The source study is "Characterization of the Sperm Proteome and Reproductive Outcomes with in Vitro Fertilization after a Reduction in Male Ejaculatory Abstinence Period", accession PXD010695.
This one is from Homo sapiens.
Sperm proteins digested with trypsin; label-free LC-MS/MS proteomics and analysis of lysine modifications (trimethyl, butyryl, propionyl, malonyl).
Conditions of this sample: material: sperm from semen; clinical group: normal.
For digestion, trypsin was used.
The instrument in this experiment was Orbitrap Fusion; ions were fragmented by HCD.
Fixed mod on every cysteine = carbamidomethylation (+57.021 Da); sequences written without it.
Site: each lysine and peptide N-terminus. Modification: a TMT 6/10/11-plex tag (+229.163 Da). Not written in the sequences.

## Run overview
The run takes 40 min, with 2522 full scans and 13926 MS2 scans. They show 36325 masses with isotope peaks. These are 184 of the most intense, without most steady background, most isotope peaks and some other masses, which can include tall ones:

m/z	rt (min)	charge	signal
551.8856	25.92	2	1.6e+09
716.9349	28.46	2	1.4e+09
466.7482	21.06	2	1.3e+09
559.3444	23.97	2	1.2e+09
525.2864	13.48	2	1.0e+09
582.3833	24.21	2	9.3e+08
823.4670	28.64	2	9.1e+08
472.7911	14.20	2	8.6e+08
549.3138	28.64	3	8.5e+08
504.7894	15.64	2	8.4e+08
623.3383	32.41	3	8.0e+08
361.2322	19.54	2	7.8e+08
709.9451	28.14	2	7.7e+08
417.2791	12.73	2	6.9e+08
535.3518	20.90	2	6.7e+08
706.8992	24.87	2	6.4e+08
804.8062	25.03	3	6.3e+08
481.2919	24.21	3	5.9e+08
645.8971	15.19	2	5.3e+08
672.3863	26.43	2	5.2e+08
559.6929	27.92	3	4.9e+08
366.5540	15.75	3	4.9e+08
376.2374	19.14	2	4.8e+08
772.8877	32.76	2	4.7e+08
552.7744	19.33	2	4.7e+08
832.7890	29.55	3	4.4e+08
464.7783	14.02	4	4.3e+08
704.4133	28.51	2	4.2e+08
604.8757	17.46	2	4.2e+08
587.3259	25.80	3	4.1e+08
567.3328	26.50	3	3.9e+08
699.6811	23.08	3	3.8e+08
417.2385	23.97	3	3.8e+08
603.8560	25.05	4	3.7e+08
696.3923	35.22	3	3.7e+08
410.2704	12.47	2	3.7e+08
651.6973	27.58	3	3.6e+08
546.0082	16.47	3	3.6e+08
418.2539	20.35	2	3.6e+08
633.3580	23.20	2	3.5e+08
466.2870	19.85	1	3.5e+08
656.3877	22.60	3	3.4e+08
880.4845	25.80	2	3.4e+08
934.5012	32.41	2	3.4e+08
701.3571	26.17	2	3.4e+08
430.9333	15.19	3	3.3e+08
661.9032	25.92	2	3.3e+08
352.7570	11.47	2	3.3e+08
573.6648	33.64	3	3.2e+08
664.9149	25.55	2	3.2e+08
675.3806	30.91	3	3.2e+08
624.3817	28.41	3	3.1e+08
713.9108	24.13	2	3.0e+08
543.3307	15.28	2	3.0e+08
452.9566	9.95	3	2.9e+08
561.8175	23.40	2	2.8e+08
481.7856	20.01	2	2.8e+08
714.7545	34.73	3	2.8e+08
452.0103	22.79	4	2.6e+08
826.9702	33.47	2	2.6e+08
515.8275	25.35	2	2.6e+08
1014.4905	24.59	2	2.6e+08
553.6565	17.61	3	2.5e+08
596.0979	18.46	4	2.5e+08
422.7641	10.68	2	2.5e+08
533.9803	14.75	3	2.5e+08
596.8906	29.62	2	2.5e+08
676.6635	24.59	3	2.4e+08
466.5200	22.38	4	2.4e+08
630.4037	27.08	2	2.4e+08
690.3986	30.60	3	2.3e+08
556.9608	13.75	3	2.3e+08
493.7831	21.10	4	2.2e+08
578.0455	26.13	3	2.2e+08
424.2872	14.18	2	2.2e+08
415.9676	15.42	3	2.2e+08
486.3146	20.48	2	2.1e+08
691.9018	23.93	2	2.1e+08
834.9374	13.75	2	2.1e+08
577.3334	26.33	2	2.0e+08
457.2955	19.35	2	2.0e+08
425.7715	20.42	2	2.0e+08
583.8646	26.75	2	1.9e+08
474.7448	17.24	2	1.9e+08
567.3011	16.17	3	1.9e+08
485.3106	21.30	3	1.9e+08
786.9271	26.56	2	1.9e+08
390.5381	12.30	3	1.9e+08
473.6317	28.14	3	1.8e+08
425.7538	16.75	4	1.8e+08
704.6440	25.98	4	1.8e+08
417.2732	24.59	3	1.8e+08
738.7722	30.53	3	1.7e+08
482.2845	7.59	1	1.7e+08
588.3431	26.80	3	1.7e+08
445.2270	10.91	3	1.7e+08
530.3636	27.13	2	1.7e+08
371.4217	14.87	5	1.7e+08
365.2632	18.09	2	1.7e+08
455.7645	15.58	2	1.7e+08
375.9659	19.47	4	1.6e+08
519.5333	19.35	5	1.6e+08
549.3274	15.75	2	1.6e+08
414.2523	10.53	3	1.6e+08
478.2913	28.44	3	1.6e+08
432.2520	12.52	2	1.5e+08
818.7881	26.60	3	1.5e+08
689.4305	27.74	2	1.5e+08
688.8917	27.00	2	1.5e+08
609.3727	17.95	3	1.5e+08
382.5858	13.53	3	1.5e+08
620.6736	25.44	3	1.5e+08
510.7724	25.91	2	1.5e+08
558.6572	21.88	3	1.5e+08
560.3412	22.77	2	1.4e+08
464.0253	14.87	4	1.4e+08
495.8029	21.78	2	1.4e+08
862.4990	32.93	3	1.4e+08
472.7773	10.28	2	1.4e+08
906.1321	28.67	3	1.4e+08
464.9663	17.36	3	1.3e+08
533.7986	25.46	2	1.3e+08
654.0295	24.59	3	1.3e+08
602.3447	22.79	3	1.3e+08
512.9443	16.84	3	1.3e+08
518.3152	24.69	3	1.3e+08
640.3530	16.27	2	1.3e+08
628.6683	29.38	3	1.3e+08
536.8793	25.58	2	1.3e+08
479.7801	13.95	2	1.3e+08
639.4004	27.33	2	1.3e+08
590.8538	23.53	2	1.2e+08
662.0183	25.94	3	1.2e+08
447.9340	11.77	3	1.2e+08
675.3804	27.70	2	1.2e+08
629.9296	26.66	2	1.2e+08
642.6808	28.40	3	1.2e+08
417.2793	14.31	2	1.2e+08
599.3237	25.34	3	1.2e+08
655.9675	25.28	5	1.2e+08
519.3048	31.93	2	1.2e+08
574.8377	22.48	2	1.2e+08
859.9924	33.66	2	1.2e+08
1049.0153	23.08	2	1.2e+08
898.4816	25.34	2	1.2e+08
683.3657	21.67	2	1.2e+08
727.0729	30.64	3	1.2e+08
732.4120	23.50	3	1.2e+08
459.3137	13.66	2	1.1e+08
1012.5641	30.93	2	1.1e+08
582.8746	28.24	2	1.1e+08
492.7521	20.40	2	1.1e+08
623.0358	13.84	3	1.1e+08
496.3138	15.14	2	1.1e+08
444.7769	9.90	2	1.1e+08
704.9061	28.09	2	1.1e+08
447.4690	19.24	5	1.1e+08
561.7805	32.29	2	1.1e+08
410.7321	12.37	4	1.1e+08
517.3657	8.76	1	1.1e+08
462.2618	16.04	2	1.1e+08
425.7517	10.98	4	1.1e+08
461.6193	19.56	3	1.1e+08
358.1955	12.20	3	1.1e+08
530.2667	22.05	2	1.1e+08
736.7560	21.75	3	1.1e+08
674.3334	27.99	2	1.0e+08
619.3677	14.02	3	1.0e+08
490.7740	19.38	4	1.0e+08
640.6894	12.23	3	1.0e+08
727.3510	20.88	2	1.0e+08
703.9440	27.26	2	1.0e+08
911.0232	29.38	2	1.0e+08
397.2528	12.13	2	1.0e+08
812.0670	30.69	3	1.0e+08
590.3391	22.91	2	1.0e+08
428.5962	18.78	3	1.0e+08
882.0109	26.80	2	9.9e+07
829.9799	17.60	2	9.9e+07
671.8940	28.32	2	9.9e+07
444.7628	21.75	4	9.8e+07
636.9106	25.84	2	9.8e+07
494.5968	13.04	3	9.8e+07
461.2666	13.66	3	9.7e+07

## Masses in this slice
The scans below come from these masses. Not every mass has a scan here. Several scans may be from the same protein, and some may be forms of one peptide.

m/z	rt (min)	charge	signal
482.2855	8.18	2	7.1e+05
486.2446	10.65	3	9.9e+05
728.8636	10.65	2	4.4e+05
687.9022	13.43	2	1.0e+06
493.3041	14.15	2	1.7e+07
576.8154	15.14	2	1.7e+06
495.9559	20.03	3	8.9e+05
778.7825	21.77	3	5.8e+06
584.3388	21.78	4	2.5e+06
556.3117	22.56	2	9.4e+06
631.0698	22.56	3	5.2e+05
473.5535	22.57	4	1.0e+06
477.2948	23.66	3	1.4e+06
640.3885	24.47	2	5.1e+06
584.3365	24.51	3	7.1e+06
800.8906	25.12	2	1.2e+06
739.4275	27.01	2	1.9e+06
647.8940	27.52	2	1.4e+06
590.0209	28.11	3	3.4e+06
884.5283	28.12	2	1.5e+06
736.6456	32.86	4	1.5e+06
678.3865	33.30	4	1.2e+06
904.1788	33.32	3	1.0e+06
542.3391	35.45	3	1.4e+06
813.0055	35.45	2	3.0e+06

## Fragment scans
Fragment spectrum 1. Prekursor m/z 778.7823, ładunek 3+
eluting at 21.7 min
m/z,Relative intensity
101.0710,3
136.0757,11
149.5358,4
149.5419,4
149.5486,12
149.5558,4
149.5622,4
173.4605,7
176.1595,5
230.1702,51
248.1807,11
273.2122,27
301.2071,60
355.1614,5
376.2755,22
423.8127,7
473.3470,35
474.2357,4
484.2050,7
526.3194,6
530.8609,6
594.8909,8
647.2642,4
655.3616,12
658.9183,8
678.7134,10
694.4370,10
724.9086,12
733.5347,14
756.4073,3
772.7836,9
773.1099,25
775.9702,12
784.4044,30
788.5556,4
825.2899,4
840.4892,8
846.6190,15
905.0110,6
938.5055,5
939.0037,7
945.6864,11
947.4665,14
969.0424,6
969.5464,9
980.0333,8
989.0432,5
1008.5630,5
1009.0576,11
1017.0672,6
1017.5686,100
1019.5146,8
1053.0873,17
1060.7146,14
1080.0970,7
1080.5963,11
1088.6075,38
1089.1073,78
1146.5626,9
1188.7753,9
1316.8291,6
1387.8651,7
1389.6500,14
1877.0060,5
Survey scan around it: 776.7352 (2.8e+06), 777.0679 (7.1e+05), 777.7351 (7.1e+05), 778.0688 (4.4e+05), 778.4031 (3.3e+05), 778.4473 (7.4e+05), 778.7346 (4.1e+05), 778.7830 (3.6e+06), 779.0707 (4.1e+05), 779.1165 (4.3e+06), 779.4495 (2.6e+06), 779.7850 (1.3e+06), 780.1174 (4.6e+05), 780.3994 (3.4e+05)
Interpretation: APGAEEYAQQDVLKK, 99%
What each peak is: 1017.5686 = y14++; 301.2071 = b1; 230.1702 = tag ion; 473.3470 = y4++; 784.4044 = b6; 273.2122 = a1; 773.1099 = precursor-NH3+++; 376.2755 = y1; 846.6190 = y3; 947.4665 = b7; 733.5347 = y2; 1389.6500 = b11; 1060.7146 = y5; 775.9702 = y9++; 655.3616 = b5; 945.6864 = y4; 1009.0576 = y14-NH3++; 136.0757 = Imm-Y; 694.4370 = y8++; 678.7134 = y14+++; 772.7836 = precursor-H2O+++; 1146.5626 = b9; 1188.7753 = y6; 969.5464 = y13++ 13C; 658.9183 = y7++; 594.8909 = y6++; 980.0333 = b14++; 840.4892 = y10++; 1387.8651 = y8; 423.8127 = y3++; 484.2050 = internal-PGAEE; 1316.8291 = y7; 530.8609 = y5++; 969.0424 = y13++; 526.3194 = b4; 905.0110 = y11++; 355.1614 = internal-PGAE; 1008.5630 = y14-H2O++; 647.2642 = internal-PGAEEY; 101.0710 = Imm-Q; 756.4073 = a6

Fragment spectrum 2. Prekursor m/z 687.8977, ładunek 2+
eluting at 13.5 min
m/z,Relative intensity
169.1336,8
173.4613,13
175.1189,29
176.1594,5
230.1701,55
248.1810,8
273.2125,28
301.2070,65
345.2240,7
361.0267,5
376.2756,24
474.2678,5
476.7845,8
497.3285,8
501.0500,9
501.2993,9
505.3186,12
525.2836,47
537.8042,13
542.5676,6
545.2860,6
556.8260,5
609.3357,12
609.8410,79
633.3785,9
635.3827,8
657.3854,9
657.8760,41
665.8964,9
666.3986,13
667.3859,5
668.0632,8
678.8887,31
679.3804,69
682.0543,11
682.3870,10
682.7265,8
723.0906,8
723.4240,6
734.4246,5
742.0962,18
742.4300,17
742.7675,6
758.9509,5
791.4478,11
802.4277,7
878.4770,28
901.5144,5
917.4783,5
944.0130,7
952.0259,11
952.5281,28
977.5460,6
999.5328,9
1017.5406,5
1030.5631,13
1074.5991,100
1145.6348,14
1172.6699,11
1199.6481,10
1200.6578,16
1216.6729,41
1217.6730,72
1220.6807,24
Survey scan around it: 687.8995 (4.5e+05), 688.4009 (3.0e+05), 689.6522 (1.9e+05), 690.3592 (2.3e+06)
Interpretation: APVSGTQEK, 90%
What each peak is: 1074.5991 = y8; 301.2070 = b1; 230.1701 = tag ion; 273.2125 = a1; 878.4770 = y6; 376.2756 = y1; 742.4300 = b6; 537.8042 = y8++; 505.3186 = y2; 791.4478 = y5; 999.5328 = b8; 633.3785 = y3; 497.3285 = b3; 977.5460 = y7; 734.4246 = y4

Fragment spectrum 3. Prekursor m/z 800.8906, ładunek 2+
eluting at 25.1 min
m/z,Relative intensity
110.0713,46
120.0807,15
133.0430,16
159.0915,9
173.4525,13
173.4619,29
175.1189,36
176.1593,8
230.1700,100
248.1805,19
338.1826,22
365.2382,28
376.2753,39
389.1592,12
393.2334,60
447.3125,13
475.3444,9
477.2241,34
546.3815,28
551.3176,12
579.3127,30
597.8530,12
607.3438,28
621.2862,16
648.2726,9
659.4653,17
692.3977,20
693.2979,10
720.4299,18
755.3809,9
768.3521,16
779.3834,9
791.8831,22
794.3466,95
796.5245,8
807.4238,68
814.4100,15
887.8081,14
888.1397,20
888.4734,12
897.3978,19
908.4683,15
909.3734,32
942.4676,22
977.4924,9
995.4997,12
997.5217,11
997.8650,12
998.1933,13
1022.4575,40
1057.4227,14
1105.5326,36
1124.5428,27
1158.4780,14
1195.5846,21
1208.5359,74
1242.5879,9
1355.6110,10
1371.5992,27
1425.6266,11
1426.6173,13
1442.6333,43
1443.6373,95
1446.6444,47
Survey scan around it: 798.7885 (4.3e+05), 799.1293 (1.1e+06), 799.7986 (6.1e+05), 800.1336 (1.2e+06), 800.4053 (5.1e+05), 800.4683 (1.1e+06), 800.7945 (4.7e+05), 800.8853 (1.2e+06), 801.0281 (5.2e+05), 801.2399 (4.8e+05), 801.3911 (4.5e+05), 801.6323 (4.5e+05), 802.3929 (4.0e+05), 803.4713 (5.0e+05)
Interpretation: YWLDTSEACAR, 90%
What each peak is: 230.1700 = tag ion; 794.3466 = y7; 1208.5359 = y10; 807.4238 = b4; 393.2334 = b1; 1022.4575 = y9; 175.1189 = y1; 477.2241 = y4; 909.3734 = y8; 579.3127 = b2; 365.2382 = a1; 1124.5428 = b7; 791.8831 = precursor-H2O++; 1195.5846 = b8; 692.3977 = b3; 133.0430 = Imm-C(cam); 908.4683 = b5; 995.4997 = b6; 551.3176 = a2; 389.1592 = y3-NH3; 693.2979 = y6; 1355.6110 = b9; 159.0915 = Imm-W; 977.4924 = b6-H2O

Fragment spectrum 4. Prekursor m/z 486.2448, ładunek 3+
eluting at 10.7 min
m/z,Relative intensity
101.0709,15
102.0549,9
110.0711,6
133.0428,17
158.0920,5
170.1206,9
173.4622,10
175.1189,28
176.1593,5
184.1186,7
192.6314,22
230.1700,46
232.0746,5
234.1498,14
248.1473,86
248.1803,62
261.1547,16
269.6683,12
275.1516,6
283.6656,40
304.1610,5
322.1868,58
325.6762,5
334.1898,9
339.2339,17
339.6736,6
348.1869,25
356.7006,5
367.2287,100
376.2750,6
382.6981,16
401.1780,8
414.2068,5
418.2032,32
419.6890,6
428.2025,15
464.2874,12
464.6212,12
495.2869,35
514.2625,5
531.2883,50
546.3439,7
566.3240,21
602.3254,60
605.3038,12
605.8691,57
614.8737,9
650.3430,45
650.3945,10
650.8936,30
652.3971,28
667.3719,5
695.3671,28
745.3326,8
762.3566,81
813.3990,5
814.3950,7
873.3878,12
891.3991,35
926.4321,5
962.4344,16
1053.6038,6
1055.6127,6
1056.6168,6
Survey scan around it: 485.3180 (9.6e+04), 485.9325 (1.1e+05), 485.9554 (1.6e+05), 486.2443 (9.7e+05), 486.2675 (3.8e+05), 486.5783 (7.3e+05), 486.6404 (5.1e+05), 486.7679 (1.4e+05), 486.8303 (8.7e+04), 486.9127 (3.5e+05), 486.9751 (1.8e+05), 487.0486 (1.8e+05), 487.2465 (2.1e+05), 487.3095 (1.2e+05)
Interpretation: HQAECALNER, 99%
What each peak is: 367.2287 = b1; 248.1473 = b2++; 762.3566 = y6; 602.3254 = y5; 531.2883 = y4; 230.1700 = tag ion; 283.6656 = b3++; 891.3991 = y7; 495.2869 = b2; 418.2032 = y3; 175.1189 = y1; 695.3671 = b4; 348.1869 = b4++; 566.3240 = b3; 133.0428 = Imm-C(cam); 339.2339 = a1; 962.4344 = y8; 101.0709 = Imm-Q; 428.2025 = b5++; 873.3878 = y7-H2O; 102.0549 = Imm-E; 401.1780 = y3-NH3; 745.3326 = y6-NH3; 184.1186 = b1++; 110.0711 = Imm-H; 419.6890 = b5-NH3++; 339.6736 = b4-NH3++; 275.1516 = b3-NH3++; 667.3719 = a4; 232.0746 = internal-CA; 158.0920 = y1-NH3; 926.4321 = b6; 304.1610 = y2; 514.2625 = y4-NH3

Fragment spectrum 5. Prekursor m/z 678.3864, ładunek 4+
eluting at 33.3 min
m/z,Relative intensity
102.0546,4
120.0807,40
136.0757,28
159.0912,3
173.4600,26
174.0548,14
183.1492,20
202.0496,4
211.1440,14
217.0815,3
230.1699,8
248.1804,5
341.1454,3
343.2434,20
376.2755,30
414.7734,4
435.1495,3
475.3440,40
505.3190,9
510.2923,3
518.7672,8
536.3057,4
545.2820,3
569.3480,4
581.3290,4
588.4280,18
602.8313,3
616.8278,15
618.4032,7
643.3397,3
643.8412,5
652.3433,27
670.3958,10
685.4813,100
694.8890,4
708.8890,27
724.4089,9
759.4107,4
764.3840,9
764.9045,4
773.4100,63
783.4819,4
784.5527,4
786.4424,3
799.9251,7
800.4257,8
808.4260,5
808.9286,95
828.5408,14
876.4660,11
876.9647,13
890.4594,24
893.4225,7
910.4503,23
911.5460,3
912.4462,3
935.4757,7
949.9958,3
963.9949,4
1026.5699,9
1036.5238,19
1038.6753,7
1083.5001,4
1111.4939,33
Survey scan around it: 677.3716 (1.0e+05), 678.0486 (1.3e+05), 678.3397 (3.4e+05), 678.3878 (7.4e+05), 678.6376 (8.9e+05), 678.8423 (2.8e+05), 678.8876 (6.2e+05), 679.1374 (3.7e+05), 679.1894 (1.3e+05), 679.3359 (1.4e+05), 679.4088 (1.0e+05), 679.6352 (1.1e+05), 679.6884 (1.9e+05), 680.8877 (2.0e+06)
Interpretation: Q(-17.03)ISQEHTPVALEAYFVPLVK, 35%; else QISQ(-17.03)EHTPVALEAYFVPLVK, 35%; else anything else, 30%
What each peak is under the best match: 685.4813 = y4; 808.9286 = b13++; 773.4100 = b12++; 120.0807 = Imm-F; 475.3440 = y2; 376.2755 = y1; 136.0757 = Imm-Y; 652.3433 = b10++; 708.8890 = b11++; 890.4594 = b14++; 183.1492 = internal-PL-CO; 343.2434 = y4++; 1036.5238 = b7; 588.4280 = y3; 616.8278 = b9++; 211.1440 = internal-PL; 518.7672 = b7++; 230.1699 = tag ion; 800.4257 = b13-H2O++ 13C; 799.9251 = b13-H2O++; 935.4757 = b6; 643.8412 = b10-H2O++ 13C; 784.5527 = y5; 963.9949 = b15++; 581.3290 = internal-PVALEA; 102.0546 = Imm-E; 643.3397 = b10-H2O++; 510.2923 = internal-PVALE

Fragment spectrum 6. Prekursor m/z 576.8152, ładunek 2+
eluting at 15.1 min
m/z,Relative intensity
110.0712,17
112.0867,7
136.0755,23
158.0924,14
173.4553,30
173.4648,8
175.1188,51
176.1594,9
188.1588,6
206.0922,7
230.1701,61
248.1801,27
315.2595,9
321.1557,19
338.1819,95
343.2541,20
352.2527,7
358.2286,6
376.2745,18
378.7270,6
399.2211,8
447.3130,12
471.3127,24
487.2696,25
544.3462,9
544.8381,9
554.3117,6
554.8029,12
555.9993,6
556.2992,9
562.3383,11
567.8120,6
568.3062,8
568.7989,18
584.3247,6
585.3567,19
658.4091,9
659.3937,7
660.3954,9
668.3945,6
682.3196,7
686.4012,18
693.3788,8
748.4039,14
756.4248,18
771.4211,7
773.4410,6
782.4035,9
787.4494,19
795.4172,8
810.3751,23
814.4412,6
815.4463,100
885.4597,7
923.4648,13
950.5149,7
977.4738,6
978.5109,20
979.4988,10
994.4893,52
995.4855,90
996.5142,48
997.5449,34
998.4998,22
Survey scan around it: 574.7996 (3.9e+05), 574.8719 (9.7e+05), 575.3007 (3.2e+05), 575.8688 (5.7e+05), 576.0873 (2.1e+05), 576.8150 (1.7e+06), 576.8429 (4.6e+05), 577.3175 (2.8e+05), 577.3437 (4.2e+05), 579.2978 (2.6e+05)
Interpretation: LQNTEYR, 98%
What each peak is: 815.4463 = b5; 338.1819 = y2; 230.1701 = tag ion; 175.1188 = y1; 471.3127 = b2; 810.3751 = y6; 136.0755 = Imm-Y; 343.2541 = b1; 978.5109 = b6; 321.1557 = y2-NH3; 787.4494 = a5; 585.3567 = b3; 686.4012 = b4; 158.0924 = y1-NH3; 315.2595 = a1; 658.4091 = a4; 568.3062 = precursor-NH3++; 112.0867 = Imm-R-NH3; 950.5149 = a6; 682.3196 = y5; 668.3945 = b4-H2O; 567.8120 = precursor-H2O++

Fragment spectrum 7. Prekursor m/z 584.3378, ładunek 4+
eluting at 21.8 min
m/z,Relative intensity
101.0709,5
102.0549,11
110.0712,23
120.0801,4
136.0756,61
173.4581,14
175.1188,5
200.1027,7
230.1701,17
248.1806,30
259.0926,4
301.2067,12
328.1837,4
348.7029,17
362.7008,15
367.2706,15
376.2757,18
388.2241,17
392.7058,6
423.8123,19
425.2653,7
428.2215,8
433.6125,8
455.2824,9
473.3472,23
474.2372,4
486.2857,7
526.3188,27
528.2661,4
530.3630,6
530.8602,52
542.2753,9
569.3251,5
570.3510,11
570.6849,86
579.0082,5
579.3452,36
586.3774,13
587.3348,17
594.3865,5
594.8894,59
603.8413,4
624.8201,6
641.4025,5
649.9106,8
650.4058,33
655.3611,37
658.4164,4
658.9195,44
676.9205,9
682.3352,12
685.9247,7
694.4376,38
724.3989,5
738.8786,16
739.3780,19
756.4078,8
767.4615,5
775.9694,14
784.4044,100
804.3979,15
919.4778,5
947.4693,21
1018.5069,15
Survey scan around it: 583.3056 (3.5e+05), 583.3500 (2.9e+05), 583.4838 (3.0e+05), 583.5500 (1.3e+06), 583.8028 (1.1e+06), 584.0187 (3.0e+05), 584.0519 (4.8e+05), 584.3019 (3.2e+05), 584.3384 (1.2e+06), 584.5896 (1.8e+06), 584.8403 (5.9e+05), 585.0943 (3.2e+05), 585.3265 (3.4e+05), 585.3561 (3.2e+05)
The same neutral mass as scan 1, at another charge and at about the same time. Shared peaks include scan 1's y1, y3++, y4++, y5++, y6++, y7++, y8++ and y9++.
Interpretation: APGAEEYAQQDVLKK, 99%
What each peak is: 784.4044 = b6; 136.0756 = Imm-Y; 594.8894 = y6++; 530.8602 = y5++; 658.9195 = y7++; 694.4376 = y8++; 655.3611 = b5; 650.4058 = y7-NH3++; 526.3188 = b4; 473.3472 = y4++; 947.4693 = b7; 423.8123 = y3++; 376.2757 = y1; 230.1701 = tag ion; 367.2706 = y2++; 1018.5069 = b8; 775.9694 = y9++; 586.3774 = y6-NH3++; 301.2067 = b1; 102.0549 = Imm-E; 455.2824 = b3; 649.9106 = y7-H2O++; 756.4078 = a6; 685.9247 = y8-NH3++; 200.1027 = internal-AQ; 101.0709 = Imm-Q; 919.4778 = a7; 767.4615 = y9-NH3++; 259.0926 = internal-EE

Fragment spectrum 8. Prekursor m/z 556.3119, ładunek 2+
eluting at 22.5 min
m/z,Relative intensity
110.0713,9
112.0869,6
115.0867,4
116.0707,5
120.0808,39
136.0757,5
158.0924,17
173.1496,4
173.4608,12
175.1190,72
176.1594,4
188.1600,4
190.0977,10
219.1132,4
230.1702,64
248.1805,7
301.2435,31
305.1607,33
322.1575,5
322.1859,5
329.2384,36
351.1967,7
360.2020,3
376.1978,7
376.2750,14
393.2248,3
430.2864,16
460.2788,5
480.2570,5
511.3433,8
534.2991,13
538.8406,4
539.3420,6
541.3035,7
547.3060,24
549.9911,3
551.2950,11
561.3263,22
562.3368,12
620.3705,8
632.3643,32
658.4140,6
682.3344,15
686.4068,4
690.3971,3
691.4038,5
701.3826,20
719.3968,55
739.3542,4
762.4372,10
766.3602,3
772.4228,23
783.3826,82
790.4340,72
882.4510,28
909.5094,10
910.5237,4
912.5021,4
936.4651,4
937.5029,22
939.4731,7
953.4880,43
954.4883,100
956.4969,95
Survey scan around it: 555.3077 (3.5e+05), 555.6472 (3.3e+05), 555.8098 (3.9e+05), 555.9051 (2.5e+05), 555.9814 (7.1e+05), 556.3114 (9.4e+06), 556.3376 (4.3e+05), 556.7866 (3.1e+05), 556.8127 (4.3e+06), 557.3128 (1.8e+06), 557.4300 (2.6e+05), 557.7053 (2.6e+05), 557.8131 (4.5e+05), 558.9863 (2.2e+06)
Interpretation: VTMASAFR, 99%
What each peak is: 783.3826 = y7; 790.4340 = b6; 175.1190 = y1; 230.1702 = tag ion; 719.3968 = b5; 120.0808 = Imm-F; 329.2384 = b1; 305.1607 = y2-NH3; 632.3643 = b4; 301.2435 = a1; 547.3060 = precursor-H2O++; 772.4228 = b6-H2O; 561.3263 = b3; 937.5029 = b7; 701.3826 = b5-H2O; 158.0924 = y1-NH3; 430.2864 = b2; 682.3344 = y6; 551.2950 = y5; 909.5094 = a7; 762.4372 = a6; 376.1978 = y3-NH3; 112.0869 = Imm-R-NH3; 691.4038 = a5; 322.1859 = y2; 480.2570 = y4; 219.1132 = internal-AF; 393.2248 = y3; 766.3602 = y7-NH3

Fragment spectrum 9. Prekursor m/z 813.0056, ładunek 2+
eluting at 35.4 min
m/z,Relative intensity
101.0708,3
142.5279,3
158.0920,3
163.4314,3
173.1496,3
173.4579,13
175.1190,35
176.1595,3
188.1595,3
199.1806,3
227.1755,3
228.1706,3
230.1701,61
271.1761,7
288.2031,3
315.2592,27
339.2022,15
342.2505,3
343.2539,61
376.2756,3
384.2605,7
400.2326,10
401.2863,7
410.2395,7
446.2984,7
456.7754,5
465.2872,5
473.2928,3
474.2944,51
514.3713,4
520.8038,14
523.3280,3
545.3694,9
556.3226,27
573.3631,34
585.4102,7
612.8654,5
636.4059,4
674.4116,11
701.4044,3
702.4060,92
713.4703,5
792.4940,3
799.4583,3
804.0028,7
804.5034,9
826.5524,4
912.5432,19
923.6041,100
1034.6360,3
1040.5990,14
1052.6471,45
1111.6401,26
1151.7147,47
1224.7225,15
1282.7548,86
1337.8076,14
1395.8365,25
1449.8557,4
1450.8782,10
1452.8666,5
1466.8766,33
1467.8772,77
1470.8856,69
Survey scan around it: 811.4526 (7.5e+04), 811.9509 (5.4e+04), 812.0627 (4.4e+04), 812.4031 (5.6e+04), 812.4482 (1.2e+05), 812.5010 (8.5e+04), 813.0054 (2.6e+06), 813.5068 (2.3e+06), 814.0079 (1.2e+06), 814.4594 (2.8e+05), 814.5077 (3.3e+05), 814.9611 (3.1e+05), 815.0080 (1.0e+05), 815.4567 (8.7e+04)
Interpretation: LMVEPLQAILIR, 99%
What each peak is: 923.6041 = y8; 702.4060 = b4; 1282.7548 = y11; 343.2539 = b1; 230.1701 = tag ion; 474.2944 = b2; 1151.7147 = y10; 1052.6471 = y9; 175.1190 = y1; 573.3631 = b3; 315.2592 = a1; 1111.6401 = b8; 912.5432 = b6; 339.2022 = internal-PLQ; 1224.7225 = b9; 1040.5990 = b7; 1337.8076 = b10; 674.4116 = a4; 1450.8782 = b11; 545.3694 = a3; 804.5034 = precursor-H2O++ 13C; 446.2984 = a2; 804.0028 = precursor-H2O++; 271.1761 = y2-NH3; 384.2605 = y3-NH3; 410.2395 = internal-PLQA; 401.2863 = y3; 585.4102 = y5; 713.4703 = y6; 636.4059 = internal-PLQAIL; 514.3713 = y4; 826.5524 = y7; 523.3280 = internal-PLQAI; 288.2031 = y2; 227.1755 = internal-IL; 799.4583 = b5; 199.1806 = internal-IL-CO; 1034.6360 = y9-H2O; 158.0920 = y1-NH3; 101.0708 = Imm-Q

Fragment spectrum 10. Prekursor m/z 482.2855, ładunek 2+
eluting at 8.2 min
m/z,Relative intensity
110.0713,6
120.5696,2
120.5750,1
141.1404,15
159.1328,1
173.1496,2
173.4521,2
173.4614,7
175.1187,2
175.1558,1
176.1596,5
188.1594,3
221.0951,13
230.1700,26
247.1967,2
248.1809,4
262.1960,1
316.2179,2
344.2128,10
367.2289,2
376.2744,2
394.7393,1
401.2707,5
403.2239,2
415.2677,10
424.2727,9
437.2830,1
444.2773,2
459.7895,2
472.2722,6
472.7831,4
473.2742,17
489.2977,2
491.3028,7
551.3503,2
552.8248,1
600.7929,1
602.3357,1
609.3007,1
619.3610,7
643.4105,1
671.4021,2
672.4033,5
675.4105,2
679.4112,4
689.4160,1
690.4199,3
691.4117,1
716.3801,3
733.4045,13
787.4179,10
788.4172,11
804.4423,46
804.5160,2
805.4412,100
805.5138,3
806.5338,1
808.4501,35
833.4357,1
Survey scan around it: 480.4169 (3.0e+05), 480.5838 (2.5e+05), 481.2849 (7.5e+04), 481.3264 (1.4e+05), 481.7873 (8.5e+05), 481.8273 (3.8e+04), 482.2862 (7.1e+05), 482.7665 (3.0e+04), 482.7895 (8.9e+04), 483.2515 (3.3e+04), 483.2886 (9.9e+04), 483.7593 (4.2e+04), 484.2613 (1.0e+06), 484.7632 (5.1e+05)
Interpretation: no confident match

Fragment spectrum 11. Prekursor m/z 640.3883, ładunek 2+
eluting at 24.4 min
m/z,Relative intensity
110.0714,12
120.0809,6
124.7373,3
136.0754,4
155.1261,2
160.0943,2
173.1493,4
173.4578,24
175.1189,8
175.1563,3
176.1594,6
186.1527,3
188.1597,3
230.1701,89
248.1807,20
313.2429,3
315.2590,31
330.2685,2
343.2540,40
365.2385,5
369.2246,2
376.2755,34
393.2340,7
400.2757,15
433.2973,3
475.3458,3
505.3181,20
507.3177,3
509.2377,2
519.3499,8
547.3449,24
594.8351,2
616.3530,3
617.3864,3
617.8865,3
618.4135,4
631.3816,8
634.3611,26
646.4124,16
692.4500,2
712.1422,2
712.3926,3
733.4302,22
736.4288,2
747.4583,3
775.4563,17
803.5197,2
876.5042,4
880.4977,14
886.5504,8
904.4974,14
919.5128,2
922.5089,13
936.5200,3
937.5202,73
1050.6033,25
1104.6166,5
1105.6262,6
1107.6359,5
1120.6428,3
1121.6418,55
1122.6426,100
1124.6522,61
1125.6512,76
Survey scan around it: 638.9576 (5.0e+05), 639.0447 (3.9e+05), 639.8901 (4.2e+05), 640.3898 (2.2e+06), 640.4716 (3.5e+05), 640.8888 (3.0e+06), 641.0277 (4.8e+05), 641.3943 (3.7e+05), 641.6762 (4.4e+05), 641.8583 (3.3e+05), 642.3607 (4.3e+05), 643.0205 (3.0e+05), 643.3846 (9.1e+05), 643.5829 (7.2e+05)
Interpretation: IGFVEEK, 99%
What each peak is: 230.1701 = tag ion; 937.5202 = y6; 343.2540 = b1; 376.2755 = y1; 315.2590 = a1; 634.3611 = y3; 547.3449 = b3; 733.4302 = y4; 505.3181 = y2; 775.4563 = b5; 646.4124 = b4; 400.2757 = b2; 880.4977 = y5; 904.4974 = b6; 519.3499 = a3; 631.3816 = precursor-H2O++; 120.0809 = Imm-F; 618.4135 = a4; 876.5042 = a6; 747.4583 = a5; 616.3530 = y3-H2O; 919.5128 = y6-H2O

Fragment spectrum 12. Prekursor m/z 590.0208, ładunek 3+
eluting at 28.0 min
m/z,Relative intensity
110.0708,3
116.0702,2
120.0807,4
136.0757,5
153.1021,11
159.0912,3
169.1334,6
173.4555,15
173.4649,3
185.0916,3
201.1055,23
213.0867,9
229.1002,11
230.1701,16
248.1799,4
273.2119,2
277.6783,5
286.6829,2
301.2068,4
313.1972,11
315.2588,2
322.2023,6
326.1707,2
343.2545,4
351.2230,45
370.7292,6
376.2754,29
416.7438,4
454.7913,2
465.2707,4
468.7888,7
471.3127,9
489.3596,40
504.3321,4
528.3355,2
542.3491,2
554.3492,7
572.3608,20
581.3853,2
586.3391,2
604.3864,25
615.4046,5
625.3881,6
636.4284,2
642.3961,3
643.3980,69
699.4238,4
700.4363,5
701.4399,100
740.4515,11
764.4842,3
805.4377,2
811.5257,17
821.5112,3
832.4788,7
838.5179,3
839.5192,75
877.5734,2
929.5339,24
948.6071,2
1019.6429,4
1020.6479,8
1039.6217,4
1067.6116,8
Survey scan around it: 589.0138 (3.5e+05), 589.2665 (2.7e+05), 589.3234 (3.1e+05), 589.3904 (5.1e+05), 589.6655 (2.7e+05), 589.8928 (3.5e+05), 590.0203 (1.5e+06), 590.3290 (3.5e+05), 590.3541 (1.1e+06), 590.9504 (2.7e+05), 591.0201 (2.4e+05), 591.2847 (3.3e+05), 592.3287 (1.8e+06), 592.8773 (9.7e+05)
Interpretation: LQTAPVPMPDLK, 99%
What each peak is: 701.4399 = y4; 839.5192 = b6; 643.3980 = b4; 351.2230 = y4++; 489.3596 = y2; 376.2754 = y1; 604.3864 = y3; 929.5339 = y6; 201.1055 = internal-PM-CO; 572.3608 = b3; 811.5257 = a6; 230.1701 = tag ion; 229.1002 = internal-PM; 740.4515 = b5; 213.0867 = internal-PD; 471.3127 = b2; 1067.6116 = b8; 554.3492 = b3-H2O; 832.4788 = y5; 625.3881 = b4-H2O; 615.4046 = a4; 343.2545 = b1; 1039.6217 = a8; 416.7438 = y5++; 465.2707 = y6++; 821.5112 = b6-H2O; 185.0916 = internal-PD-CO; 315.2588 = a1; 326.1707 = internal-PDL

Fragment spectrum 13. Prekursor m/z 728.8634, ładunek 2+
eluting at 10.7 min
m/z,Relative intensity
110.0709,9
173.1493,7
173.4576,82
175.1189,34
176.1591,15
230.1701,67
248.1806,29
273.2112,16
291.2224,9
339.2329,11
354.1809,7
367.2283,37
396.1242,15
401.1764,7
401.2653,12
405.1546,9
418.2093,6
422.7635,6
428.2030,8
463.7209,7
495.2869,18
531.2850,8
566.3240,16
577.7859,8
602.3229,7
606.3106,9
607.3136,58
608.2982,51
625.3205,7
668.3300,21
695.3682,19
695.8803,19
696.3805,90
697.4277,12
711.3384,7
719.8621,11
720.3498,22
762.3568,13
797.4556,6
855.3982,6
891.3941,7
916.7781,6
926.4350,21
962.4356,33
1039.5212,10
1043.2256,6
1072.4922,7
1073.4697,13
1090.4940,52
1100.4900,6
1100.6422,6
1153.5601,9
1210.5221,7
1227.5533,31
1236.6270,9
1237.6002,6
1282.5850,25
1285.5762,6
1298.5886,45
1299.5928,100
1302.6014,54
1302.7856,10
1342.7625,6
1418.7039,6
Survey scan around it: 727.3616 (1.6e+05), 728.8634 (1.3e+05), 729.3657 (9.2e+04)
The same neutral mass as scan 4, in a different charge state and at about the same time. Recurring here: that scan's b5++, b6, y1, y4, y5, y6, y7 and y8.
Interpretation: HQAECALNER, 99%
What each peak is: 230.1701 = tag ion; 1090.4940 = y9; 367.2283 = b1; 175.1189 = y1; 962.4356 = y8; 720.3498 = precursor-NH3++; 926.4350 = b6; 695.3682 = b4; 495.2869 = b2; 566.3240 = b3; 1073.4697 = y9-NH3; 762.3568 = y6; 339.2329 = a1; 719.8621 = precursor-H2O++; 1039.5212 = b7; 1153.5601 = b8; 110.0709 = Imm-H; 531.2850 = y4; 428.2030 = b5++; 891.3941 = y7; 1072.4922 = y9-H2O; 463.7209 = b6++; 602.3229 = y5; 401.1764 = y3-NH3; 855.3982 = b5

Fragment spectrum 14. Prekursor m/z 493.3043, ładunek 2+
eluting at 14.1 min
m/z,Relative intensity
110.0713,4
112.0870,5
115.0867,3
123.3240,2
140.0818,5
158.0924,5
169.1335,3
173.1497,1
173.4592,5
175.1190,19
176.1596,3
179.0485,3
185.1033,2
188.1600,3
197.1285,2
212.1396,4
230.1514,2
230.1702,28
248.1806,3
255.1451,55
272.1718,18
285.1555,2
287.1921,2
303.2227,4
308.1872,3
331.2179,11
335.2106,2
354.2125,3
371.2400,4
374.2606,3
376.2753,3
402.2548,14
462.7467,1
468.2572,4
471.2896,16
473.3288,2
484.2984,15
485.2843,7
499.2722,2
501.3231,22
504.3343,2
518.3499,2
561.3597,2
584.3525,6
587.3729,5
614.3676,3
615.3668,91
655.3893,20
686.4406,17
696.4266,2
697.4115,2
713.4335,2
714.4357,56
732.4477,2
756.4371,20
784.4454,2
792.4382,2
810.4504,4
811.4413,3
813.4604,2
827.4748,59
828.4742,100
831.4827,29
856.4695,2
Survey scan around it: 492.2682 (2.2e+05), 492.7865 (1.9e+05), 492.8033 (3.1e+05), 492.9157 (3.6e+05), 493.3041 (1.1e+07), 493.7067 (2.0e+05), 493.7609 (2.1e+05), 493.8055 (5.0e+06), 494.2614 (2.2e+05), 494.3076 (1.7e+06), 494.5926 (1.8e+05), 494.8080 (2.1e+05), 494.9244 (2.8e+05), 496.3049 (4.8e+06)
Interpretation: TAVNVPR, 99%
What each peak is: 615.3668 = b4; 714.4357 = b5; 255.1451 = y2-NH3; 230.1702 = tag ion; 501.3231 = b3; 655.3893 = y6; 175.1190 = y1; 272.1718 = y2; 686.4406 = a5; 484.2984 = precursor-H2O++; 402.2548 = b2; 331.2179 = b1; 485.2843 = y4; 584.3525 = y5; 158.0924 = y1-NH3; 112.0870 = Imm-R-NH3; 587.3729 = a4; 303.2227 = a1; 468.2572 = y4-NH3; 371.2400 = y3; 354.2125 = y3-NH3; 169.1335 = internal-VP-CO; 374.2606 = a2; 473.3288 = a3; 697.4115 = b5-NH3; 696.4266 = b5-H2O; 197.1285 = internal-VP; 285.1555 = internal-AVN

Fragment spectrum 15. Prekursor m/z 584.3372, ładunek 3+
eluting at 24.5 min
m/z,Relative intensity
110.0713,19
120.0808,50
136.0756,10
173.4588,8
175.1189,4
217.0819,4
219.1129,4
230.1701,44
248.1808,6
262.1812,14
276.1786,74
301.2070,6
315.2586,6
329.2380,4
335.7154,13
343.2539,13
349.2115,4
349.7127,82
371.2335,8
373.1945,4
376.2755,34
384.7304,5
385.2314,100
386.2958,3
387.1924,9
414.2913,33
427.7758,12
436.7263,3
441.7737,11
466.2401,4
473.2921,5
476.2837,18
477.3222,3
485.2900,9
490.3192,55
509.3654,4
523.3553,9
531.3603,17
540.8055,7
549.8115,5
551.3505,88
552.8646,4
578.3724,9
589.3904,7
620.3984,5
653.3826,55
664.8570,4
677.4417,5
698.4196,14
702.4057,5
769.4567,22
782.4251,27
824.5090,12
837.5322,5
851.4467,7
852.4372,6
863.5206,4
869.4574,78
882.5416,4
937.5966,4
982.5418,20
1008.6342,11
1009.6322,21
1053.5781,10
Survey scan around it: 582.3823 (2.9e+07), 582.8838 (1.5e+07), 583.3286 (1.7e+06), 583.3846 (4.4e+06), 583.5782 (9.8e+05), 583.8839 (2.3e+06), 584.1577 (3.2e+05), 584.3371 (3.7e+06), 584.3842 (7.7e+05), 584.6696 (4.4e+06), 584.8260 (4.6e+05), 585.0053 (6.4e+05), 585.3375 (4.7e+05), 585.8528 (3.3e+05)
Interpretation: ALHFAISEYNK, 99%
What each peak is: 385.2314 = b5++; 551.3505 = b3; 349.7127 = b4++; 869.4574 = y5; 276.1786 = b3++; 490.3192 = y2; 653.3826 = y3; 120.0808 = Imm-F; 230.1701 = tag ion; 376.2755 = y1; 414.2913 = b2; 782.4251 = y4; 769.4567 = b5; 982.5418 = y6; 110.0713 = Imm-H; 476.2837 = b7-H2O++; 698.4196 = b4; 441.7737 = b6++; 136.0756 = Imm-Y; 1053.5781 = y7; 523.3553 = a3; 485.2900 = b7++; 540.8055 = b8-H2O++; 851.4467 = y5-H2O; 852.4372 = y5-NH3; 301.2070 = b1; 549.8115 = b8++; 473.2921 = y2-NH3; 217.0819 = internal-SE; 882.5416 = b6; 219.1129 = internal-FA; 386.2958 = a2

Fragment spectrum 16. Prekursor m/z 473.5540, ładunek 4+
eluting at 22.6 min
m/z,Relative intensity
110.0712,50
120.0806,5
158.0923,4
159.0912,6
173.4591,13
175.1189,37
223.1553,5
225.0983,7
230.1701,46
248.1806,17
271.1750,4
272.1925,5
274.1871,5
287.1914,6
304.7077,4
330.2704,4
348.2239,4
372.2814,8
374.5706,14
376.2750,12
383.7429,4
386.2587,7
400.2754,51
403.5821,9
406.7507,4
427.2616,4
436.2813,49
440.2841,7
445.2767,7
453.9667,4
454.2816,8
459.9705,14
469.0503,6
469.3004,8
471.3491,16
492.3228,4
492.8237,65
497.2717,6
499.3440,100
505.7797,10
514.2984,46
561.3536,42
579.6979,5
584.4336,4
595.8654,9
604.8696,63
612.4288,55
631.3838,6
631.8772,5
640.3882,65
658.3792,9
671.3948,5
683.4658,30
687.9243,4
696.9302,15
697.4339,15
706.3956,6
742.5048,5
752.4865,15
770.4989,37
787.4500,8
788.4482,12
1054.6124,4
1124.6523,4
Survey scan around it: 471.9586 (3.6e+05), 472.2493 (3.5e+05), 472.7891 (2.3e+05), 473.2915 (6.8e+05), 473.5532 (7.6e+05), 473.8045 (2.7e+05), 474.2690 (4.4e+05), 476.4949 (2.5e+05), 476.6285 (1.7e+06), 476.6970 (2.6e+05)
Interpretation: GIVLASHLKPLER, 99%
What each peak is: 499.3440 = b3; 640.3882 = y9++; 492.8237 = y6++; 604.8696 = y8++; 612.4288 = b4; 400.2754 = b2; 110.0712 = Imm-H; 436.2813 = y5++; 514.2984 = y4; 230.1701 = tag ion; 561.3536 = y7++; 770.4989 = b6; 175.1189 = y1; 683.4658 = b5; 471.3491 = a3; 697.4339 = y10++ 13C; 696.9302 = y10++; 752.4865 = b6-H2O; 374.5706 = y7+++; 459.9705 = b9+++; 403.5821 = y8+++; 595.8654 = y8-H2O++; 454.2816 = b7++; 469.3004 = precursor-NH3++++; 372.2814 = a2; 225.0983 = internal-SH; 445.2767 = b7-H2O++; 631.3838 = y9-H2O++; 497.2717 = y4-NH3; 287.1914 = b1; 469.0503 = precursor-H2O++++; 631.8772 = y9-NH3++; 742.5048 = a6; 687.9243 = y10-H2O++; 158.0923 = y1-NH3; 492.3228 = b10+++; 584.4336 = a4; 427.2616 = y9+++

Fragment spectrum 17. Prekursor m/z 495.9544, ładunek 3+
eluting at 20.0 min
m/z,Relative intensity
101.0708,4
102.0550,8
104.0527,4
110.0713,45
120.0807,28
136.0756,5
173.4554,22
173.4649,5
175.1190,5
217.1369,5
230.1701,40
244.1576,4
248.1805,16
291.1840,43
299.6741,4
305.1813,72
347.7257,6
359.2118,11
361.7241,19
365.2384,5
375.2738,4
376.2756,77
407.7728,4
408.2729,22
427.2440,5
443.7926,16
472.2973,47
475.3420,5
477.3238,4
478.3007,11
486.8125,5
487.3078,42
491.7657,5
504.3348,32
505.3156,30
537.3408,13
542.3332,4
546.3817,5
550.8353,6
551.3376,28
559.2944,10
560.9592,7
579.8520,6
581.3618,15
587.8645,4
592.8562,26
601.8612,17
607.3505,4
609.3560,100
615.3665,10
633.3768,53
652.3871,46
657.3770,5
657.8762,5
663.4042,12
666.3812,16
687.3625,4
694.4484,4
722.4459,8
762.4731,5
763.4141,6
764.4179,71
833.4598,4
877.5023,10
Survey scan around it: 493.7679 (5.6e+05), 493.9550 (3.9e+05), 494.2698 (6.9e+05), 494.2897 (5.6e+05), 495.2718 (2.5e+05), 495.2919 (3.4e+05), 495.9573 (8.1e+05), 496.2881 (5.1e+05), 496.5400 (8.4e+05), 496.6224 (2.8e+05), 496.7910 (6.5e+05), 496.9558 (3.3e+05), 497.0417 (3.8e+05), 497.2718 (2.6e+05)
Interpretation: ELHIMEQK, 99%
What each peak is: 609.3560 = b3; 376.2756 = y1; 305.1813 = b3++; 764.4179 = y4; 633.3768 = y3; 472.2973 = b2; 110.0713 = Imm-H; 487.3078 = y2-NH3; 230.1701 = tag ion; 504.3348 = y2; 361.7241 = b4++; 581.3618 = a3; 359.2118 = b1; 615.3665 = y3-H2O; 877.5023 = y5; 102.0550 = Imm-E; 722.4459 = b4; 491.7657 = b6++; 427.2440 = b5++; 104.0527 = Imm-M; 244.1576 = y2-NH3++; 694.4484 = a4; 101.0708 = Imm-Q

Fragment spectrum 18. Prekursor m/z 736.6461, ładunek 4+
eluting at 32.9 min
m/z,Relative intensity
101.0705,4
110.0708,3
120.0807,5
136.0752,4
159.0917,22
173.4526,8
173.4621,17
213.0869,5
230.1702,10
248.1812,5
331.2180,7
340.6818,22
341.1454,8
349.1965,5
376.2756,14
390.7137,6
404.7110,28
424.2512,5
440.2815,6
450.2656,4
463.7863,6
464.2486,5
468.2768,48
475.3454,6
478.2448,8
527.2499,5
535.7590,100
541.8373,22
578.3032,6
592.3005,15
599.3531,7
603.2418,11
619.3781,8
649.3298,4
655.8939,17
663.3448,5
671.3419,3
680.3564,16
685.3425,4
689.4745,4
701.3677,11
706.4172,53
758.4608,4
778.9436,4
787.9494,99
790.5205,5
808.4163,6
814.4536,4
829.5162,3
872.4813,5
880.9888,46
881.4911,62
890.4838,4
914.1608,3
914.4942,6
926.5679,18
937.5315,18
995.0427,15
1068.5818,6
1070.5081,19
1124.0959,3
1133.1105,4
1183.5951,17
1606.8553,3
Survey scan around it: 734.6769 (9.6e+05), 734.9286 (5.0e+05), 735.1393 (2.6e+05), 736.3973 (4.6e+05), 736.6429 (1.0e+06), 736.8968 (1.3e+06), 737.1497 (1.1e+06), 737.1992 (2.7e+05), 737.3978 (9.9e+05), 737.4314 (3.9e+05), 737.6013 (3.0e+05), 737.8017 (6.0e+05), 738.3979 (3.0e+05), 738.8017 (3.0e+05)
Interpretation: THPDQFN(+0.98)LWYTLDRPPIGWK, 99%
What each peak is: 535.7590 = b7++; 787.9494 = y11++; 881.4911 = y12++ 13C; 706.4172 = y10++; 468.2768 = b2; 880.9888 = y12++; 404.7110 = b5++; 541.8373 = y7++; 340.6818 = b4++; 159.0917 = Imm-W; 1070.5081 = b7; 926.5679 = y6; 937.5315 = y13++; 1183.5951 = b8; 655.8939 = y9++; 680.3564 = b4; 995.0427 = y14++; 592.3005 = b8++; 376.2756 = y1; 603.2418 = internal-PDQFN(+0.98); 230.1702 = tag ion; 341.1454 = internal-PDQ; 619.3781 = y3; 478.2448 = b6++; 331.2180 = b1; 599.3531 = y8++; 440.2815 = a2; 463.7863 = y6++; 1068.5818 = y15++; 808.4163 = b5; 120.0807 = Imm-F; 527.2499 = b7-NH3++; 872.4813 = y12-NH3++; 213.0869 = internal-PD; 136.0752 = Imm-Y; 778.9436 = y11-H2O++; 685.3425 = b9++; 450.2656 = b2-H2O; 101.0705 = Imm-Q; 1124.0959 = y16-NH3++; 110.0708 = Imm-H; 829.5162 = y5

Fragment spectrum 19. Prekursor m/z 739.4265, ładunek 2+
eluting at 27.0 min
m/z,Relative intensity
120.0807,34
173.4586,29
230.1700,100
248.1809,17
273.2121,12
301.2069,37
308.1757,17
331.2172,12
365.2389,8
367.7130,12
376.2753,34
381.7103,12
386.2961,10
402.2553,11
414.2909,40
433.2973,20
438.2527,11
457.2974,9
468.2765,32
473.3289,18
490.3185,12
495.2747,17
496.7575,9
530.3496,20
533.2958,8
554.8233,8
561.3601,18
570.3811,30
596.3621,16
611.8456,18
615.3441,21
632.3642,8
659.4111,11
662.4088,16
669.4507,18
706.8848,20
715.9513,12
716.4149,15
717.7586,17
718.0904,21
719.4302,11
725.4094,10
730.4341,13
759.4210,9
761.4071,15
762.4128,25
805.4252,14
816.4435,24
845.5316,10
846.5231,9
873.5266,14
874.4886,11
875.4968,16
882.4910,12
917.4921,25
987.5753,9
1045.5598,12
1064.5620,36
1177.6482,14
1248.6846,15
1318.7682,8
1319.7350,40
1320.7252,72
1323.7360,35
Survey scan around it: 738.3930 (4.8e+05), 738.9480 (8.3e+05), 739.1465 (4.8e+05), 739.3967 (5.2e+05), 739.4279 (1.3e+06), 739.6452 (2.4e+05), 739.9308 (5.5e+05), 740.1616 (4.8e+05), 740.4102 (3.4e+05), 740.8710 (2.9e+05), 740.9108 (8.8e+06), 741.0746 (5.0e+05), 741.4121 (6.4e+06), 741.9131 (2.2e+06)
Interpretation: AIFTGYYGK, 99%
What each peak is: 230.1700 = tag ion; 414.2909 = b2; 301.2069 = b1; 1064.5620 = y7; 376.2753 = y1; 120.0807 = Imm-F; 917.4921 = y6; 816.4435 = y5; 433.2973 = y2; 561.3601 = b3; 662.4088 = b4; 596.3621 = y3; 1177.6482 = y8; 882.4910 = b6; 1045.5598 = b7; 273.2121 = a1; 719.4302 = b5; 386.2961 = a2; 759.4210 = y4

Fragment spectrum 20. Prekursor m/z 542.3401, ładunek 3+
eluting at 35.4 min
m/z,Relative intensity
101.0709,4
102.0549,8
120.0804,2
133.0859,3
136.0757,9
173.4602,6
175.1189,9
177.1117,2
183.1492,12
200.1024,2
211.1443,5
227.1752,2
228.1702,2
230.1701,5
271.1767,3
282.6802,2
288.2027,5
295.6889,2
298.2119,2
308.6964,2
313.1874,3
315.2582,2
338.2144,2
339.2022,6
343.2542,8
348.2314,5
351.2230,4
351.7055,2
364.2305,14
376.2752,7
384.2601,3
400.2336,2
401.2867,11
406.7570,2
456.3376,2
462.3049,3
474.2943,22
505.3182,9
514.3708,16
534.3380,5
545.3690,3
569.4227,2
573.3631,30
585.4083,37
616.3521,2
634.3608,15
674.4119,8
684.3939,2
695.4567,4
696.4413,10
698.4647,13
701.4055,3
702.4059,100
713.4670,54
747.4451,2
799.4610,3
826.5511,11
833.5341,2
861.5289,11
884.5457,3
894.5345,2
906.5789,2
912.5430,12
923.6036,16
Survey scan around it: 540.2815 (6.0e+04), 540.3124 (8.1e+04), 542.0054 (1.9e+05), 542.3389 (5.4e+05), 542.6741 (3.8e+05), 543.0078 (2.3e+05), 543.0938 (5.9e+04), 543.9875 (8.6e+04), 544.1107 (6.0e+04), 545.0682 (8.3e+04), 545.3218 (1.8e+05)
Same neutral mass as scan 9, at another charge and at about the same time. Shared peaks include that scan's y1, y2, y3, y4, y5, y6, y7 and y8.
Interpretation: LMVEPLQAILIR, 99%
What each peak is: 702.4059 = b4; 713.4670 = y6; 585.4083 = y5; 573.3631 = b3; 474.2943 = b2; 923.6036 = y8; 514.3708 = y4; 183.1492 = internal-PL-CO; 912.5430 = b6; 826.5511 = y7; 401.2867 = y3; 696.4413 = y6-NH3; 175.1189 = y1; 343.2542 = b1; 674.4119 = a4; 102.0549 = Imm-E; 339.2022 = internal-PLQ; 288.2027 = y2; 230.1701 = tag ion; 211.1443 = internal-PL; 101.0709 = Imm-Q; 799.4610 = b5; 271.1767 = y2-NH3; 545.3690 = a3; 884.5457 = a6; 313.1874 = internal-LQA; 462.3049 = y8++; 384.2601 = y3-NH3; 684.3939 = b4-H2O; 200.1024 = internal-QA; 894.5345 = b6-H2O; 298.2119 = internal-AIL; 906.5789 = y8-NH3; 315.2582 = a1; 227.1752 = internal-IL

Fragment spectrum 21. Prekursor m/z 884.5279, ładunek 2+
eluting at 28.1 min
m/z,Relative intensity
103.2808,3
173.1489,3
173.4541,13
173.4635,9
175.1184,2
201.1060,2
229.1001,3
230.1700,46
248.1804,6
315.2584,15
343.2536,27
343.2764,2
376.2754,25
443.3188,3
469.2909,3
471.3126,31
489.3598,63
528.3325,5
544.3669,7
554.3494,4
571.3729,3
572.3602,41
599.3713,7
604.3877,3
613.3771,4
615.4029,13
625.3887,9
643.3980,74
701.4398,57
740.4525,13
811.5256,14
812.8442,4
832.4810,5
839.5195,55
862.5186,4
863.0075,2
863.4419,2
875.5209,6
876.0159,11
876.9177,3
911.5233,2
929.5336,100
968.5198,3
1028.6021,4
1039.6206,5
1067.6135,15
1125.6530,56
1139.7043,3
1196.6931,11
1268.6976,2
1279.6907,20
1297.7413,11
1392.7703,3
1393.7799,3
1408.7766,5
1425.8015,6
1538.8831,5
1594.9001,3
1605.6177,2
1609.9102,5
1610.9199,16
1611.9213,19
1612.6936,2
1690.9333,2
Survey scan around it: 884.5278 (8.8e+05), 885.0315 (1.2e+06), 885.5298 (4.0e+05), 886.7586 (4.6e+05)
Same neutral mass as scan 12, in a different charge state and at about the same time. Recurring here: that scan's b6, b8, y1, y2, y3, y4, y5 and y6.
Interpretation: LQTAPVPMPDLK, 99%
What each peak is: 929.5336 = y6; 643.3980 = b4; 489.3598 = y2; 701.4398 = y4; 1125.6530 = y8; 839.5195 = b6; 230.1700 = tag ion; 572.3602 = b3; 471.3126 = b2; 343.2536 = b1; 376.2754 = y1; 1279.6907 = b10; 1067.6135 = b8; 315.2584 = a1; 811.5256 = a6; 740.4525 = b5; 615.4029 = a4; 1196.6931 = y9; 1297.7413 = y10; 876.0159 = precursor-NH3++; 625.3887 = b4-H2O; 544.3669 = a3; 1425.8015 = y11; 875.5209 = precursor-H2O++; 1039.6206 = a8; 832.4810 = y5; 1408.7766 = y11-NH3; 1028.6021 = y7; 554.3494 = b3-H2O; 604.3877 = y3; 1393.7799 = b11 13C; 443.3188 = a2; 1392.7703 = b11; 229.1001 = internal-PM; 911.5233 = y6-H2O; 201.1060 = internal-PM-CO

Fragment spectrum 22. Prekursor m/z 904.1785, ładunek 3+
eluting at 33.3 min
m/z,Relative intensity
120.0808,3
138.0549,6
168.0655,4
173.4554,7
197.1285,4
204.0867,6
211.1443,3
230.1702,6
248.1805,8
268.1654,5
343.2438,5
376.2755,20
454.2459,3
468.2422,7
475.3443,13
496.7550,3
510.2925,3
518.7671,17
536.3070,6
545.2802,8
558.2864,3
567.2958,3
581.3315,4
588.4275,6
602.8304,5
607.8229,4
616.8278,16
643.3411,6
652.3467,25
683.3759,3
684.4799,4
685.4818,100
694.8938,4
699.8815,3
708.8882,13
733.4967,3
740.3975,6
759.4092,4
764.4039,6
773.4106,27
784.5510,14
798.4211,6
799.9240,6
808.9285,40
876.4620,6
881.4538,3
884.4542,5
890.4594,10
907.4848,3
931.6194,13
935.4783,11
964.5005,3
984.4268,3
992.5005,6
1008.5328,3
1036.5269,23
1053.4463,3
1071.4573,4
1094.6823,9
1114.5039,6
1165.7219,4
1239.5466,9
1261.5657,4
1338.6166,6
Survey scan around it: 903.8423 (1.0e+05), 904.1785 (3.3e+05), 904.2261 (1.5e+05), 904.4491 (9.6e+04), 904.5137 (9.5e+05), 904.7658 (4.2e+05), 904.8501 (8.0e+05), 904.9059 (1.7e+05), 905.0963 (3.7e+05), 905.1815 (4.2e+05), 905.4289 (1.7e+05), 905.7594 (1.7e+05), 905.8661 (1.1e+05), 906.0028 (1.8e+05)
Interpretation: Q(-17.03)ISQEHTPVALEAYFVPLVK, 35%; else QISQ(-17.03)EHTPVALEAYFVPLVK, 35%; else anything else, 30%
What each peak is under the best match: 685.4818 = y4; 808.9285 = b13++; 773.4106 = b12++; 652.3467 = b10++; 1036.5269 = b7; 376.2755 = y1; 518.7671 = b7++; 616.8278 = b9++; 784.5510 = y5; 475.3443 = y2; 708.8882 = b11++; 931.6194 = y6; 935.4783 = b6; 890.4594 = b14++; 1094.6823 = y7; 468.2422 = b6++; 230.1702 = tag ion; 799.9240 = b13-H2O++; 798.4211 = b5; 764.4039 = b12-H2O++; 588.4275 = y3; 643.3411 = b10-H2O++; 268.1654 = internal-PVA; 343.2438 = y4++; 1165.7219 = y8; 607.8229 = b9-H2O++; 197.1285 = internal-PV; 581.3315 = internal-PVALEA; 120.0808 = Imm-F; 699.8815 = b11-H2O++; 510.2925 = internal-PVALE; 567.2958 = b8++; 1008.5328 = a7; 558.2864 = b8-H2O++; 907.4848 = a6; 881.4538 = b14-H2O++; 211.1443 = internal-PL

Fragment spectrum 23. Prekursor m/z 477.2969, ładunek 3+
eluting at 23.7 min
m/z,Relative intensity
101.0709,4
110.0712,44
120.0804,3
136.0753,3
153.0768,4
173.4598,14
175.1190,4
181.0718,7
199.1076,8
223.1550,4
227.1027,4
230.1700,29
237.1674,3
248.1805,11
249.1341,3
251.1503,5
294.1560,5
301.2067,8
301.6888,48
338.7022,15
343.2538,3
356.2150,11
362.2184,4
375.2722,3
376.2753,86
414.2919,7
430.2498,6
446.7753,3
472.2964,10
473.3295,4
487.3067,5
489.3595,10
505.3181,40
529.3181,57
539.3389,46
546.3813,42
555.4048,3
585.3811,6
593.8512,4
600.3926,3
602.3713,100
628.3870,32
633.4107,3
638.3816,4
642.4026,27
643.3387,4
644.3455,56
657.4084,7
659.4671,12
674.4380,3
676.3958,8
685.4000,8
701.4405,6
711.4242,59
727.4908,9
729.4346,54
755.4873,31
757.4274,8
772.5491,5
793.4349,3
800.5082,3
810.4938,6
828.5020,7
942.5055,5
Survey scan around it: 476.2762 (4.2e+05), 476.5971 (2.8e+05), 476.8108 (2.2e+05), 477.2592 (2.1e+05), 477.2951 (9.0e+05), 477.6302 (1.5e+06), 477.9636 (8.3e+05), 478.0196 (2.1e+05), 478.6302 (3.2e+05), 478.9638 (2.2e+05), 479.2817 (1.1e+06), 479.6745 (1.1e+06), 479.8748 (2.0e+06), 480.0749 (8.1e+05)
Interpretation: ALDVTVPEK, 99%
What each peak is: 602.3713 = y3; 376.2753 = y1; 711.4242 = b5-H2O; 529.3181 = b3; 729.4346 = b5; 301.6888 = y3++; 505.3181 = y2; 628.3870 = b4; 230.1700 = tag ion; 301.2067 = b1; 199.1076 = internal-PE-CO; 828.5020 = b6; 414.2919 = b2; 701.4405 = y4; 810.4938 = b6-H2O; 487.3067 = y2-H2O; 227.1027 = internal-PE; 800.5082 = a6; 600.3926 = a4
Likely also present: AEVDLQGIK/3 at m/z 477.63, with 430.2498 = b2; 489.3595 = y2; 546.3813 = y3; 644.3455 = b4; 674.4380 = y4; 757.4274 = b5; 942.5055 = b7

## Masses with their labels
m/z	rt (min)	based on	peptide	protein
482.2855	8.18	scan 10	unknown	-
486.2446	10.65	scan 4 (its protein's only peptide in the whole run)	HQAECALNER	NCK2 (rests on one peptide)
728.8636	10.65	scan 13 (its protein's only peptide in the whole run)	HQAECALNER	NCK2 (rests on one peptide)
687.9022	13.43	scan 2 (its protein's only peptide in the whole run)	APVSGTQEK	RAF1 (rests on one peptide)
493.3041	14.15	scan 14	TAVNVPR	PDLIM5
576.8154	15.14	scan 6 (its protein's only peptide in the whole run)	LQNTEYR	RNASEL (rests on one peptide)
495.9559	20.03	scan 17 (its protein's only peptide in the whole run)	ELHIMEQK	CCDC40 (rests on one peptide)
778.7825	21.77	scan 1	APGAEEYAQQDVLKK	CNP
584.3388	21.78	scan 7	APGAEEYAQQDVLKK	CNP
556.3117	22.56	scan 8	VTMASAFR	FSD1L
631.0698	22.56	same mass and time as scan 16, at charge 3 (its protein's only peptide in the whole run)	GIVLASHLKPLER	DNAAF19 (rests on one peptide)
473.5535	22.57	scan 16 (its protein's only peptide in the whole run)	GIVLASHLKPLER	DNAAF19 (rests on one peptide)
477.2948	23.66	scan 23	ALDVTVPEK	FSD1L
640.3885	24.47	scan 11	IGFVEEK	PDLIM5
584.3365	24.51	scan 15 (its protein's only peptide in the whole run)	ALHFAISEYNK	CST4 (or a close relative) (rests on one peptide)
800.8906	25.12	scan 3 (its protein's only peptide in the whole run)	YWLDTSEACAR	NRBP2 (rests on one peptide)
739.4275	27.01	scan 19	AIFTGYYGK	CNP
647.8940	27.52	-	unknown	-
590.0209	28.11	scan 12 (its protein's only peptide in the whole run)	LQTAPVPMPDLK	MAPT (rests on one peptide)
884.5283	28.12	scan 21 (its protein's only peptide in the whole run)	LQTAPVPMPDLK	MAPT (rests on one peptide)
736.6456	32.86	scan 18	THPDQFN(+0.98)LWYTLDRPPIGWK	CYB5R2
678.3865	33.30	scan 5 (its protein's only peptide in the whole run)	Q(-17.03)ISQEHTPVALEAYFVPLVK (only a guess)	PPP2R1B, if the peptide is right (rests on one peptide)
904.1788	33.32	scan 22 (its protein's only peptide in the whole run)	Q(-17.03)ISQEHTPVALEAYFVPLVK (only a guess)	PPP2R1B, if the peptide is right (rests on one peptide)
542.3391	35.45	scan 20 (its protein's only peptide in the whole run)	LMVEPLQAILIR	CUL2 (rests on one peptide)
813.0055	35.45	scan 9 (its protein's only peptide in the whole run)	LMVEPLQAILIR	CUL2 (rests on one peptide)

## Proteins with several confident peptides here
- Scans 1, 7 and 19: 2 peptides of 2',3'-cyclic-nucleotide 3'-phosphodiesterase (CNP, P09543). These scans cover residues 262-276 and 392-400 of its 421 residues.
- Scans 8 and 23: 2 peptides of FSD1-like protein (FSD1L, Q9BXM9). These scans cover residues 156-163 and 442-450 of its 530 residues.
- Scans 11 and 14: 2 peptides of PDZ and LIM domain protein 5 (PDLIM5, Q96HC4). These scans cover residues 199-205 and 456-462 of its 596 residues.